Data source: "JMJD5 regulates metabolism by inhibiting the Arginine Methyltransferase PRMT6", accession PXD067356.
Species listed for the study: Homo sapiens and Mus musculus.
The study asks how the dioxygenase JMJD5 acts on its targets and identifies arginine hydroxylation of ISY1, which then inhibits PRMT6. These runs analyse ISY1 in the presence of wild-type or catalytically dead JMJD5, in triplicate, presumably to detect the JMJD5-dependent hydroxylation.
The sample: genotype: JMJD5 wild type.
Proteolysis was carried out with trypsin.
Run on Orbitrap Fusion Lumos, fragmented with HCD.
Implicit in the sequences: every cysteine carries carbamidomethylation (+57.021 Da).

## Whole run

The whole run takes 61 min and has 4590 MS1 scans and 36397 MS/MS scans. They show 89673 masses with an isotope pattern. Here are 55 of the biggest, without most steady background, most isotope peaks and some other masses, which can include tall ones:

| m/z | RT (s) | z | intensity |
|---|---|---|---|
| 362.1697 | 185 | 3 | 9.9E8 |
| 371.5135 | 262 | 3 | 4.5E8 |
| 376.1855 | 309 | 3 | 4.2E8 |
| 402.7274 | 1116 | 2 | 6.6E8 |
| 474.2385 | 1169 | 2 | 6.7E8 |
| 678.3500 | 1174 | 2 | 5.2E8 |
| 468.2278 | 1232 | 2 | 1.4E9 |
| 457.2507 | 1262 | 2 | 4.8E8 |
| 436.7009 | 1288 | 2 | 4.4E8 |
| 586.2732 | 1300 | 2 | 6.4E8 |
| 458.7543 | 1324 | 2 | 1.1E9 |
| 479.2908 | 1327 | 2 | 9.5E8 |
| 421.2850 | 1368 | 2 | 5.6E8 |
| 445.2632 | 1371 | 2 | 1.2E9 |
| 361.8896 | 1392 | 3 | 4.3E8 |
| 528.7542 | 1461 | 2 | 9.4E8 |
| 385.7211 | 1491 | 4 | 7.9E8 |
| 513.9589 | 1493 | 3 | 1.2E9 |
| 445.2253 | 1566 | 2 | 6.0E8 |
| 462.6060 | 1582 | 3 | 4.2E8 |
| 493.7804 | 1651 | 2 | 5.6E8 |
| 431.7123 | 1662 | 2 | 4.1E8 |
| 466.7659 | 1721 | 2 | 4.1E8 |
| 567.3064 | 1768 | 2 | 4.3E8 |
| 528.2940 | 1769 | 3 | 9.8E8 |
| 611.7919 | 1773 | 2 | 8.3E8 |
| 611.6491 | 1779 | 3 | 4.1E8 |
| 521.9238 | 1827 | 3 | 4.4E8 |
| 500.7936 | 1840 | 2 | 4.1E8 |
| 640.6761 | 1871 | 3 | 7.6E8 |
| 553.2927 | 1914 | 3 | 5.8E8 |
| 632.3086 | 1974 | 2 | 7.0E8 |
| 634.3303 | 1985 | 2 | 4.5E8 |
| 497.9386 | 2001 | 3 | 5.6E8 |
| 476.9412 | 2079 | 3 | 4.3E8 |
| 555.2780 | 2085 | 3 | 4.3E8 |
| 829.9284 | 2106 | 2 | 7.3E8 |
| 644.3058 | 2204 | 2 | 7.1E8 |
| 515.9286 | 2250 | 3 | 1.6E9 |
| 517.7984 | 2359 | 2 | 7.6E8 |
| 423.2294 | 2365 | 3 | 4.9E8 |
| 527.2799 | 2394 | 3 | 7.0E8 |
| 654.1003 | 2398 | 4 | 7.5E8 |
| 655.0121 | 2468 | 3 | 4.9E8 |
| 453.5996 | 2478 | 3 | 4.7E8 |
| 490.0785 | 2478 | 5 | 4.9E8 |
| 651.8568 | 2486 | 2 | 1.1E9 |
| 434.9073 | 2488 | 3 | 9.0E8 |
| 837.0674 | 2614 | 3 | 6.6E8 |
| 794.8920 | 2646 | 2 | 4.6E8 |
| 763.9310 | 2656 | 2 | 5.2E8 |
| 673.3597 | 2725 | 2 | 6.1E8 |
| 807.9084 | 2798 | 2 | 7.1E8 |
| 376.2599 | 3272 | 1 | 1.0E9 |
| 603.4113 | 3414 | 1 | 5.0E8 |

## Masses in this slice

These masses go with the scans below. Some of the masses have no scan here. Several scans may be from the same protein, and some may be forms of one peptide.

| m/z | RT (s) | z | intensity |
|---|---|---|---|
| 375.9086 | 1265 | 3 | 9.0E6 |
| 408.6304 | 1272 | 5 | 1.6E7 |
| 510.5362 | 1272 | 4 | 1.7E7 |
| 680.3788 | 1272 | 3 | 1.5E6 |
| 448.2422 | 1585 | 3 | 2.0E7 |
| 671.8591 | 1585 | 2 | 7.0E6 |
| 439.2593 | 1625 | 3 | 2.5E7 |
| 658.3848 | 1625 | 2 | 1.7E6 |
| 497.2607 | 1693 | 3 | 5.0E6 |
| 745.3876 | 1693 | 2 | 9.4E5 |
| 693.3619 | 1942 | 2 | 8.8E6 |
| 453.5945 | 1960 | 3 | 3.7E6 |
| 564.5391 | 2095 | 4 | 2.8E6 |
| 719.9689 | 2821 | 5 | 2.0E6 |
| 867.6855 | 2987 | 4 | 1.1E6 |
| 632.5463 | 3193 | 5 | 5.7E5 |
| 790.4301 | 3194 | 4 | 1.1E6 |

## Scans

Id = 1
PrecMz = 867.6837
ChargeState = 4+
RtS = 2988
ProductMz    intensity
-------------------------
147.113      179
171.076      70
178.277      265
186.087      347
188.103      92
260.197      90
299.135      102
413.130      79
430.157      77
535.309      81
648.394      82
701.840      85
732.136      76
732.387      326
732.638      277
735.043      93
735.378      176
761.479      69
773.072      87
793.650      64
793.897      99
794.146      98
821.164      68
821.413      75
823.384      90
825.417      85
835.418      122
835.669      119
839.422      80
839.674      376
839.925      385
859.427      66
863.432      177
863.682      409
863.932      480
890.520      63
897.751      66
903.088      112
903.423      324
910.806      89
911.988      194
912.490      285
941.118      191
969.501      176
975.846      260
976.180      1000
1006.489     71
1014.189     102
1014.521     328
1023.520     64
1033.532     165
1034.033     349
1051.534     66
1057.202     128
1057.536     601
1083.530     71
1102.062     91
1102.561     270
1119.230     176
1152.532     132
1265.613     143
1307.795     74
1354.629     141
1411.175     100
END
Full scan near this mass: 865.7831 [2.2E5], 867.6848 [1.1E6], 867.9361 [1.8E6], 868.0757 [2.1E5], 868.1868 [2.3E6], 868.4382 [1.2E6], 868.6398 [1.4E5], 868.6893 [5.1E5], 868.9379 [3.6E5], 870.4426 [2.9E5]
Assigned peaks: y1 +K (147.11), y2 +I (260.20), y5 +TSS (535.31), y6 +I (648.39), y7 +I (761.48), y8 +E (890.52), y15++ (911.99), y16++ +D (969.50), y17++ +Q (1033.53), y18++ +H (1102.06), y18+++ (735.04), y24+++ (975.85), y25+++ +D (1014.19), y26+++ +E (1057.20), y28++++ +GQ (839.42), b2 +[Acetyl]-AG (171.08), b3 +Q (299.14), b10 (1152.53), b11 +I (1265.61), b12++ +H (701.84), b14++ +QD (823.38), b22+++ (903.09), precursor-NH3++++ (863.43), GQED internal (430.16), y18+++ iso1 (735.38), precursor-NH3++++ iso1 (863.68), precursor-NH3++++ iso2 (863.93), b22+++ iso1 (903.42), y15++ iso1 (912.49), y25+++ iso1 (1014.52), y17++ iso1 (1034.03)
Putative peptide: [Acetyl]-AGQEDPVQREIHQDWANREYIEIITSSIK, probability 99%
From: Protein BRICK1 (BRK1, Q8WUW1)

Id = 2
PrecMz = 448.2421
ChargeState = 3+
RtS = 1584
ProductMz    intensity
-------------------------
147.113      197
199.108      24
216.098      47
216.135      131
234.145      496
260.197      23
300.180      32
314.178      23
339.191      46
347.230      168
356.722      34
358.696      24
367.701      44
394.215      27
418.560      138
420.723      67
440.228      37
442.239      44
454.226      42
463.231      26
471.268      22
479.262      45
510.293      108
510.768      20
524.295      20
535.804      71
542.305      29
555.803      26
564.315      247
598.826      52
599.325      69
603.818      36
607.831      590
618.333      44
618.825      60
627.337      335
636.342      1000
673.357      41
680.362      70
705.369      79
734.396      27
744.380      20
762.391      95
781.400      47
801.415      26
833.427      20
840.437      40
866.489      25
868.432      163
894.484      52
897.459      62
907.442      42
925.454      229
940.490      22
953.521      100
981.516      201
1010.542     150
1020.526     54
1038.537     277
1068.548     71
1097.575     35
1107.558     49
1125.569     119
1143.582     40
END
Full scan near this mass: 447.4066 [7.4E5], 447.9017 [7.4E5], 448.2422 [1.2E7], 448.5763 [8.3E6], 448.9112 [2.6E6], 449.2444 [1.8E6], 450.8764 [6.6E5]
Assigned peaks: y1 +K (147.11), y2 +S (234.15), y3 +L (347.23), y4 +Y (510.29), y5 +Y (673.36), y6 +Q (801.42), y7++ +R (479.26), y8++ +L (535.80), y9++ +G (564.32), y10++ +S (607.83), y11++ +G (636.34), b3 +AGS (216.10), b6 +GLR (542.31), b8 +QY (833.43), y2-H2O (216.14), y7-NH3 (940.49), y9-NH3++ (555.80), y10-H2O++ (598.83), y11-H2O++ (627.34), b6-H2O (524.30), precursor-H2O+++ (442.24), y10-H2O++ iso1 (599.33)
Putative peptide: AGSGLRQYYLSK, probability 99%
From: 26S proteasome regulatory subunit 8 (PSMC5, P62195)

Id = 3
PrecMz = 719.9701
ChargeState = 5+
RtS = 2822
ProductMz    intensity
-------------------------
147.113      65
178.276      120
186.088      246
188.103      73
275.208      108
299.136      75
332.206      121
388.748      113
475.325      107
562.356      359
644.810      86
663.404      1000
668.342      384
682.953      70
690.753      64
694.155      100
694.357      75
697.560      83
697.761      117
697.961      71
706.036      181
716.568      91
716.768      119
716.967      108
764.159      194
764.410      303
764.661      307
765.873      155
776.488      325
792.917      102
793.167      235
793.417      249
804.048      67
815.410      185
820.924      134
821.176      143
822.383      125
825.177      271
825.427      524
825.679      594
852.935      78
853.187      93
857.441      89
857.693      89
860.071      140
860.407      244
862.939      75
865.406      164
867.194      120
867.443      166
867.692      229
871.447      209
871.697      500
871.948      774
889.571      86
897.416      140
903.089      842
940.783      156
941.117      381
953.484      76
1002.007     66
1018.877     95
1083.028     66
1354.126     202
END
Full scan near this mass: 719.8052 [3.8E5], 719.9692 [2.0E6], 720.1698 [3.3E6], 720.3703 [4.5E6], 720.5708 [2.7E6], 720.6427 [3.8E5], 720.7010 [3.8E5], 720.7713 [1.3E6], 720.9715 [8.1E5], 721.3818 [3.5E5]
Relative to scan 1, the neutral mass is about 128.11 Da heavier. Recurring here: scan 1's b3, b22+++ and y1. Shifted by that mass: scan 1's y5 to 663.40 (y6 here), y6 to 776.49 (y7 here), y7 to 889.57 (y8 here).
Assigned peaks: y1 +K (147.11), y2 +K (275.21), y4 +SI (475.33), y5 +S (562.36), y6 +T (663.40), y6++ (332.21), y7 +I (776.49), y7++ (388.75), y8 +I (889.57), b3 +[Acetyl]-AGQ (299.14), b13++ (765.87), b20+++ (822.38), b21+++ +I (860.07), b22++ +E (1354.13), b22+++ (903.09), b23+++ +I (940.78), precursor-NH3^5 (716.57), precursor-NH3^5 iso1 (716.77), precursor-NH3^5 iso2 (716.97), b21+++ iso1 (860.41), b23+++ iso1 (941.12)
Putative peptide: [Acetyl]-AGQEDPVQREIHQDWANREYIEIITSSIKK, probability 90%
From: Protein BRICK1 (BRK1, Q8WUW1)

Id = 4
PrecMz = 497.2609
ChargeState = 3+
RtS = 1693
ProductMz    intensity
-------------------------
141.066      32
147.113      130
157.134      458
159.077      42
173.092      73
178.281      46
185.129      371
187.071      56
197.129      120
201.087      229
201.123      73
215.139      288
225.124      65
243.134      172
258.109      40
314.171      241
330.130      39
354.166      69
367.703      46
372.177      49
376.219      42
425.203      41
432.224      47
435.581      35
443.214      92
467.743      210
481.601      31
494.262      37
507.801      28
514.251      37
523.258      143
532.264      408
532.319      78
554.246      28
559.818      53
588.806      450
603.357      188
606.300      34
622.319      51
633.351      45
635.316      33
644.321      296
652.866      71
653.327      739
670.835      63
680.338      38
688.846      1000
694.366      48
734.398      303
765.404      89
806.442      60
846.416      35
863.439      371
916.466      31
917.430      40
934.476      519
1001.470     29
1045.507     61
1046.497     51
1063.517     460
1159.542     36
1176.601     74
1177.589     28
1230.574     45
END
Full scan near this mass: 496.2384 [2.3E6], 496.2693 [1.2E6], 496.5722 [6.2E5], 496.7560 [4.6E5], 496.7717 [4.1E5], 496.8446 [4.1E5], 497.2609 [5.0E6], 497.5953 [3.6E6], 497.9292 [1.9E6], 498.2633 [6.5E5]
Assigned peaks: y1 +K (147.11), y3 +TQ (376.22), y4 +R (532.32), y5 +A (603.36), y6 +M (734.40), y6++ (367.70), y7 +E (863.44), y7++ (432.22), y8 +A (934.48), y8++ (467.74), y9 +E (1063.52), y9++ (532.26), y10 +I (1176.60), y10++ (588.81), y11++ +E (653.33), y12++ +A (688.85), b2 +IA (185.13), b3 +E (314.17), y7-NH3 (846.42), y8-H2O (916.47), y9-H2O (1045.51), y9-NH3 (1046.50), y9-H2O++ (523.26), y11-H2O++ (644.32), y12-NH3++ (680.34), a2 (157.13), AE-CO internal (173.09), AE internal (201.09), EI-CO internal (215.14), EI-H2O internal (225.12), EI internal (243.13), EAE internal (330.13), EIE-H2O internal (354.17), EIE internal (372.18), AEIE internal (443.21)
Putative peptide: IAEIEAEMARTQK, probability 99%
From: Developmentally-regulated GTP-binding protein 1 (DRG1, Q9Y295)

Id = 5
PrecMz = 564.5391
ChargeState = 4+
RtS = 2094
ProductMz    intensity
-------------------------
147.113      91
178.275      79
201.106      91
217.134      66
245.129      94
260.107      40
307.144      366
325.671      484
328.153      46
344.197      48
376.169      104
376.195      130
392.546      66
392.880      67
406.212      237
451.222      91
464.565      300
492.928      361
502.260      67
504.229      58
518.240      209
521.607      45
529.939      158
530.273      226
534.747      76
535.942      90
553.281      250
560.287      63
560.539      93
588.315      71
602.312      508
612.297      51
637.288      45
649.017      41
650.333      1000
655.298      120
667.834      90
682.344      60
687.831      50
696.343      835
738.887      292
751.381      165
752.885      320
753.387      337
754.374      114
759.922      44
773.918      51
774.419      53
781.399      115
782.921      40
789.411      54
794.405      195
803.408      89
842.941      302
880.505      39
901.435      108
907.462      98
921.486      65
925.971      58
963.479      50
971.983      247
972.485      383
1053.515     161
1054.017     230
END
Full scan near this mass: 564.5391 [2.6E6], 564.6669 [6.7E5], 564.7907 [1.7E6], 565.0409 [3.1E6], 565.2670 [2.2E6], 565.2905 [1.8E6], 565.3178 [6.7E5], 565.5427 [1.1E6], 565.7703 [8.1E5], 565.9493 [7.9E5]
Assigned peaks: y1 +K (147.11), y2 +C (307.14), y3 +V (406.21), y4 +F (553.28), y5 +P (650.33), y5++ (325.67), y6 +T (751.38), y6++ (376.20), y8 +GI (921.49), b10++ (602.31), b11++ +M (667.83), b12++ +G (696.34), b12+++ (464.57), b13++ +I (752.89), b13+++ (502.26), b14++ +T (803.41), b14+++ (535.94), b12-NH3++ (687.83), b14-H2O++ (794.41), precursor-NH3++++ (560.29), PF-CO internal (217.13), PF internal (245.13), VC internal (260.11), PFV internal (344.20), PFVC internal (504.23), precursor-NH3++++ iso1 (560.54), b13++ iso1 (753.39)
Putative peptide: GSLDRHMRLHMGITPFVCK, probability 99%
From: Zinc finger and BTB domain-containing protein 34 (ZBTB34, Q8NCN2)

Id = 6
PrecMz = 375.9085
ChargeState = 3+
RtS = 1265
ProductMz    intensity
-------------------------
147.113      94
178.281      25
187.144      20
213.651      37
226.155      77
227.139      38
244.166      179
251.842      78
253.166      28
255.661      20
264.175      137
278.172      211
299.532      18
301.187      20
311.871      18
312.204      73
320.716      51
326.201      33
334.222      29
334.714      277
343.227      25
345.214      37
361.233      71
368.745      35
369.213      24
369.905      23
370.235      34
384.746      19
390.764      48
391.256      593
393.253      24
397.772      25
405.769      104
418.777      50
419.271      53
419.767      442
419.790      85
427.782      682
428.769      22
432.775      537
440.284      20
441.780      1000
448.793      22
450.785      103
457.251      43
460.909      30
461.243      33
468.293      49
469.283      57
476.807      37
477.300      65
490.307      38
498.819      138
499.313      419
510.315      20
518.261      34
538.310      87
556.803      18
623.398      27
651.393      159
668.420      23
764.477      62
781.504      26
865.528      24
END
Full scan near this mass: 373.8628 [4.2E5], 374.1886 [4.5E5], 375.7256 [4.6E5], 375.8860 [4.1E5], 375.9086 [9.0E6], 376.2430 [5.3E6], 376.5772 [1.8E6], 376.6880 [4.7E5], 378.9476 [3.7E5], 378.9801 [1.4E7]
Assigned peaks: y1 +K (147.11), y2 +P (244.17), y3 +T (345.21), y7++ (428.77), b3++ +LRR (213.65), b4++ +E (278.17), b5 +L (668.42), b5++ (334.71), b6 +I (781.50), b6++ (391.26), b7++ +T (441.78), b8++ +P (490.31), y2-H2O (226.16), y2-NH3 (227.14), y4-H2O (440.28), b2-NH3 (253.17), b4-NH3 (538.31), b5-NH3 (651.39), b5-NH3++ (326.20), b6-NH3 (764.48), b7-NH3 (865.53), b7-H2O++ (432.78), precursor-H2O+++ (369.91), precursor-NH3+++ (370.24)
Putative peptide: LRRELITPK, probability 99%
From: Developmentally-regulated GTP-binding protein 1 (DRG1, Q9Y295)

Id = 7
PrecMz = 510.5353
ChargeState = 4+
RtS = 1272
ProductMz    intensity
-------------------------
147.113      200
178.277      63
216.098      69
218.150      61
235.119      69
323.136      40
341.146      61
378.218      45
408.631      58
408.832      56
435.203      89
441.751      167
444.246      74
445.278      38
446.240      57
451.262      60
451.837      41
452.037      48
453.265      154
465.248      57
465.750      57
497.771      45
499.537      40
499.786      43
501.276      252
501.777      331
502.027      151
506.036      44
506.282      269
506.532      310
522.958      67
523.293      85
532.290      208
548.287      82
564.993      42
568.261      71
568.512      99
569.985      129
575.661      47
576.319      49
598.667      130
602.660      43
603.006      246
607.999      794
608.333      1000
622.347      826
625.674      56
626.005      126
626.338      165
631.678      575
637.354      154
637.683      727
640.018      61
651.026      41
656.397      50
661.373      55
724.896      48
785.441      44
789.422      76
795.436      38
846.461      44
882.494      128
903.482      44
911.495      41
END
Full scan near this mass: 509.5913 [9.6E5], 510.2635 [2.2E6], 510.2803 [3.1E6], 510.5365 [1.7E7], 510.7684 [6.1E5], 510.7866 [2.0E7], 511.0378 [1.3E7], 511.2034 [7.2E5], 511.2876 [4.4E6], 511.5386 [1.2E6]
Assigned peaks: y1 +K (147.11), y2 +A (218.15), y4 +LN (445.28), b2 +SQ (216.10), b6++ (378.22), b11+++ (451.26), b13+++ +NE (532.29), b14+++ +L (569.99), b15++ +N (911.50), b15+++ (608.00), b16+++ +A (631.68), b12-NH3++ (724.90), b13-NH3++ (789.42), precursor-H2O++++ (506.04), precursor-NH3++++ (506.28), precursor-NH3++++ iso1 (506.53), b15+++ iso1 (608.33)
Putative peptide: SQNLRRLQAQRNELNAK, probability 90%
From: 26S proteasome regulatory subunit 8 (PSMC5, P62195)
Apparently also in the isolation window: HPEVLPAEK, 2+, precursor 510.28. Ions: b2 (235.12), y4 (444.25), b5 (576.32), y6 (656.40), y7 (785.44), y8 (882.49)

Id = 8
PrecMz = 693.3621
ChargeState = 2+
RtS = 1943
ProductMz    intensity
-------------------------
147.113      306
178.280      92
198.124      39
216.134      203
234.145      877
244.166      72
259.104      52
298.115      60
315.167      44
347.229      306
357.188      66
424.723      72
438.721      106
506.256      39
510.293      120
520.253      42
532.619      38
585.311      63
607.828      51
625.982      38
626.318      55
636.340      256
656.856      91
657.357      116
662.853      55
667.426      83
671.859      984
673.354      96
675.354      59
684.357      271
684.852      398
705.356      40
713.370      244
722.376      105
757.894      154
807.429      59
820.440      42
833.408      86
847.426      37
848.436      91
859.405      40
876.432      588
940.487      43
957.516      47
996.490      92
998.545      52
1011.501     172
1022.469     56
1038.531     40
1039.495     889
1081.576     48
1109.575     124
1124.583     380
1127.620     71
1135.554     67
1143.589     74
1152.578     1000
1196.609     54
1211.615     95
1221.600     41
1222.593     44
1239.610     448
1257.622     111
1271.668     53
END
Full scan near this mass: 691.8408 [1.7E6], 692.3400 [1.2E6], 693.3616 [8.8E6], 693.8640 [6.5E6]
Compared with scan 2, the neutral mass is about 43.01 Da heavier. The peaks in common include scan 2's y1, y2, y3, y4, y5, y10++ and y11++. Moved by the same mass: that scan's b3 to 259.10, b6 to 585.31, b8 to 876.43.
Assigned peaks: y1 +K (147.11), y2 +S (234.15), y3 +L (347.23), y4 +Y (510.29), y5 +Y (673.35), y7 +RQ (957.52), y9 +GL (1127.62), y10++ +S (607.83), y11 +G (1271.67), y11++ (636.34), b3 +[Carbamyl]-AGS (259.10), b6 +GLR (585.31), b7 +Q (713.37), b7++ (357.19), b8 +Y (876.43), b8++ (438.72), b9 +Y (1039.50), b9++ (520.25), b10 +L (1152.58), b11 +S (1239.61), y2-H2O (216.13), y7-NH3 (940.49), b4-H2O (298.12), b8-NH3 (859.41), b9-NH3 (1022.47), b10-NH3 (1135.55), b11-H2O (1221.60), b11-NH3 (1222.59), a8 (848.44), a9 (1011.50), a10 (1124.58), a11 (1211.62), precursor-H2O++ (684.36), precursor-NH3++ (684.85), GSGL internal (315.17)
Putative peptide: [Carbamyl]-AGSGLRQYYLSK, probability 85%
From: 26S proteasome regulatory subunit 8 (PSMC5, P62195)

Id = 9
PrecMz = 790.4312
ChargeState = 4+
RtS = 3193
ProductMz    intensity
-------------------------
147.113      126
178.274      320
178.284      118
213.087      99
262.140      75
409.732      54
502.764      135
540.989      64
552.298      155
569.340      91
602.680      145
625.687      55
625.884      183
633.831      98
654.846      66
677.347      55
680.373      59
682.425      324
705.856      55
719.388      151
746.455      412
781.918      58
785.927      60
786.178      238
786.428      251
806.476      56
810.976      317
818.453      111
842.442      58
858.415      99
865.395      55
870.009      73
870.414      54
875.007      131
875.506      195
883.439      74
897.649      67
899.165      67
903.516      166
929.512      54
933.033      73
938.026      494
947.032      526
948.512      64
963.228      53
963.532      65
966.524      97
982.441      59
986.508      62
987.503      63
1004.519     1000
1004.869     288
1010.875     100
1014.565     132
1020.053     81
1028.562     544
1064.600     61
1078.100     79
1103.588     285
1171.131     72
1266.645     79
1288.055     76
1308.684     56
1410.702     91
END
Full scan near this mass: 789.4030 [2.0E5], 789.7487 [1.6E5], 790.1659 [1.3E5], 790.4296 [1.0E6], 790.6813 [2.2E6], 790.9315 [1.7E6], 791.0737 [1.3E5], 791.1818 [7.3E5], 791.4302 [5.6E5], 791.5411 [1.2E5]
Assigned peaks: y1 +K (147.11), y2 +D (262.14), y6 (719.39), y7 +V (818.45), y7++ (409.73), y9 +GE (1004.52), y9++ (502.76), y10 +V (1103.59), y10++ (552.30), y11 +Y (1266.65), y11++ (633.83), y12++ +S (677.35), y13 +G (1410.70), y13++ (705.86), b9++ (569.34), b10++ +L (625.88), b11++ +L (682.43), b12++ +Q (746.46), b13++ +E (810.98), b13+++ (540.99), b14++ +Q (875.01), b15++ +G (903.52), b15+++ (602.68), b16++ +S (947.03), b17++ +Y (1028.56), b18++ +V (1078.10), b20++ +GE (1171.13), b23+++ +VVR (899.17), b25+++ +AM (966.52), b26+++ +D (1004.87), y9-H2O (986.51), y9-NH3 (987.50), b16-H2O++ (938.03), b17-NH3++ (1020.05), precursor-H2O++++ (785.93), precursor-NH3++++ (786.18), precursor-NH3++++ iso1 (786.43), b14++ iso1 (875.51)
Putative peptide: VRLLREELQLLQEQGSYVGEVVRAMDK, probability 99%
From: 26S proteasome regulatory subunit 8 (PSMC5, P62195)

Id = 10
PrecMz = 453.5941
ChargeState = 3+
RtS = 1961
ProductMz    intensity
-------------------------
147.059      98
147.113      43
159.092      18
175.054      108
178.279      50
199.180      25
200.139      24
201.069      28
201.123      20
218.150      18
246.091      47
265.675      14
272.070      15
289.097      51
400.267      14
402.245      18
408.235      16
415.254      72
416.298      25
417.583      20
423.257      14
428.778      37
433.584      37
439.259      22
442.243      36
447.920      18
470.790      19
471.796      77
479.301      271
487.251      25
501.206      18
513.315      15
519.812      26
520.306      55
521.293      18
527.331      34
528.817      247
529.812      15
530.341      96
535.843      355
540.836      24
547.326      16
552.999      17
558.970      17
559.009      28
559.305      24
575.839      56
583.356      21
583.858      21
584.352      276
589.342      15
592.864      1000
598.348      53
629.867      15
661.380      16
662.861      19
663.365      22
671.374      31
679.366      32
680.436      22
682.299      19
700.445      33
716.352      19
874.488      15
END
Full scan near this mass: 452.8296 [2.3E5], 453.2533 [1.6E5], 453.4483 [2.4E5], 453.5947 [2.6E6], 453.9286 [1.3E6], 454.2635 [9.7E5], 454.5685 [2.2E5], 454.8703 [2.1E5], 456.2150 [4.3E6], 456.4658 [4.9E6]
Assigned peaks: y1 +K (147.11), y3 +LR (416.30), y4 +N (530.34), y4++ (265.68), y6 +GI (700.45), y7++ +R (428.78), y8++ +T (479.30), y9++ +L (535.84), y10++ +N (592.86), b1 +[Carbamyl]-M (175.05), b2 +N (289.10), b6 (716.35), y3-NH3++ (200.14), y4-NH3 (513.32), y8-NH3++ (470.79), y9-NH3++ (527.33), y10-H2O++ (583.86), y10-NH3++ (584.35), b2-NH3 (272.07), a1 (147.06), precursor-NH3+++ (447.92)
Putative peptide: [Carbamyl]-MNLTRGINLRK, probability 90%
From: 26S proteasome regulatory subunit 8 (PSMC5, P62195)

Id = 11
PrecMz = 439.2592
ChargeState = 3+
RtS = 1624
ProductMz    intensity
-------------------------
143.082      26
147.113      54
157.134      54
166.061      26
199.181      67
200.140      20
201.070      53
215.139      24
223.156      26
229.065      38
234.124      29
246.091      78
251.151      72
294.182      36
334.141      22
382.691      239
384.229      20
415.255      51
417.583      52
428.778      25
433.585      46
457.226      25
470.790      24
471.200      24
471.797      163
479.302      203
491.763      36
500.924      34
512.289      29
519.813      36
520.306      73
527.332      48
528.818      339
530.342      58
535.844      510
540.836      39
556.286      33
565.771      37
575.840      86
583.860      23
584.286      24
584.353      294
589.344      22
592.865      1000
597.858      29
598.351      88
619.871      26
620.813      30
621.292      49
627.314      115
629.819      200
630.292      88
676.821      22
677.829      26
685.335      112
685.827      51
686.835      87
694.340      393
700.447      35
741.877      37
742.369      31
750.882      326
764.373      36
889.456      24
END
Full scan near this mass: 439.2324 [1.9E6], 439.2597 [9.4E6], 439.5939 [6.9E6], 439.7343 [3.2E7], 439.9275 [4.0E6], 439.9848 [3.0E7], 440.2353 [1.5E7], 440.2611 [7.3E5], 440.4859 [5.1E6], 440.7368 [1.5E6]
Compared with scan 10, the neutral mass is about 43.00 Da lighter. The peaks in common include scan 10's y1, y4, y6, y7++, y8++, y9++ and y10++. Moved by the same mass: scan 10's b2 to 246.09.
Assigned peaks: y1 +K (147.11), y4 +NLR (530.34), y6 +GI (700.45), y7++ +R (428.78), y8++ +T (479.30), y9++ +L (535.84), y10++ +N (592.87), b2 +MN (246.09), y3-NH3++ (200.14), y8-NH3++ (470.79), y9-NH3++ (527.33), y10-H2O++ (583.86), y10-NH3++ (584.35), b2-NH3 (229.07), precursor-NH3+++ (433.59), LT internal (215.14)
Putative peptide: MNLTRGINLRK, probability 99%
From: 26S proteasome regulatory subunit 8 (PSMC5, P62195)
Apparently also in the isolation window: LHDAFFK, 2+, precursor 439.23. Ions: b2 (251.15), y2 (294.18), y4 (512.29), b5 (584.29), y5 (627.31), y6 (764.37)

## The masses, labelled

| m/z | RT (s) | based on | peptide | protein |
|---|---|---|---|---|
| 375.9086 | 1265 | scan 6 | LRRELITPK | DRG1 |
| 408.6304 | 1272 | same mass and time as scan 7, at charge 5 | SQNLRRLQAQRNELNAK | PSMC5 |
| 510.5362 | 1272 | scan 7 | SQNLRRLQAQRNELNAK | PSMC5 |
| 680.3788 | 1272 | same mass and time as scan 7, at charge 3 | SQNLRRLQAQRNELNAK | PSMC5 |
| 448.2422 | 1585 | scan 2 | AGSGLRQYYLSK | PSMC5 |
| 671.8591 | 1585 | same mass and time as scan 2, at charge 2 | AGSGLRQYYLSK | PSMC5 |
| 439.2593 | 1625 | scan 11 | MNLTRGINLRK | PSMC5 |
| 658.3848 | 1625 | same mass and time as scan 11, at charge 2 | MNLTRGINLRK | PSMC5 |
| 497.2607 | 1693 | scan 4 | IAEIEAEMARTQK | DRG1 |
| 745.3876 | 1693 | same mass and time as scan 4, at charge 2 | IAEIEAEMARTQK | DRG1 |
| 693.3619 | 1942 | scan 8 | [Carbamyl]-AGSGLRQYYLSK | PSMC5 |
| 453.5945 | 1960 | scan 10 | [Carbamyl]-MNLTRGINLRK | PSMC5 |
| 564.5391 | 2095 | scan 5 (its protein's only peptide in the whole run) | GSLDRHMRLHMGITPFVCK | ZBTB34 (rests on one peptide) |
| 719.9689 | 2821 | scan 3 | [Acetyl]-AGQEDPVQREIHQDWANREYIEIITSSIKK | BRK1 |
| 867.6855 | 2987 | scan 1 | [Acetyl]-AGQEDPVQREIHQDWANREYIEIITSSIK | BRK1 |
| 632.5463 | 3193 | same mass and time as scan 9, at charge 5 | VRLLREELQLLQEQGSYVGEVVRAMDK | PSMC5 |
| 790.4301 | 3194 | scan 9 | VRLLREELQLLQEQGSYVGEVVRAMDK | PSMC5 |

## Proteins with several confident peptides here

- Scans 1 and 3: 2 peptides of Protein BRICK1 (BRK1, Q8WUW1). These scans cover residues 2-31 of its 75 residues.
- Scans 2, 7, 8, 9, 10 and 11: 4 peptides of 26S proteasome regulatory subunit 8 (PSMC5, P62195). These scans cover residues 16-27, 39-82 and 336-346 of its 406 residues.
- Scans 4 and 6: 2 peptides of Developmentally-regulated GTP-binding protein 1 (DRG1, Q9Y295). These scans cover residues 8-20 and 38-46 of its 367 residues.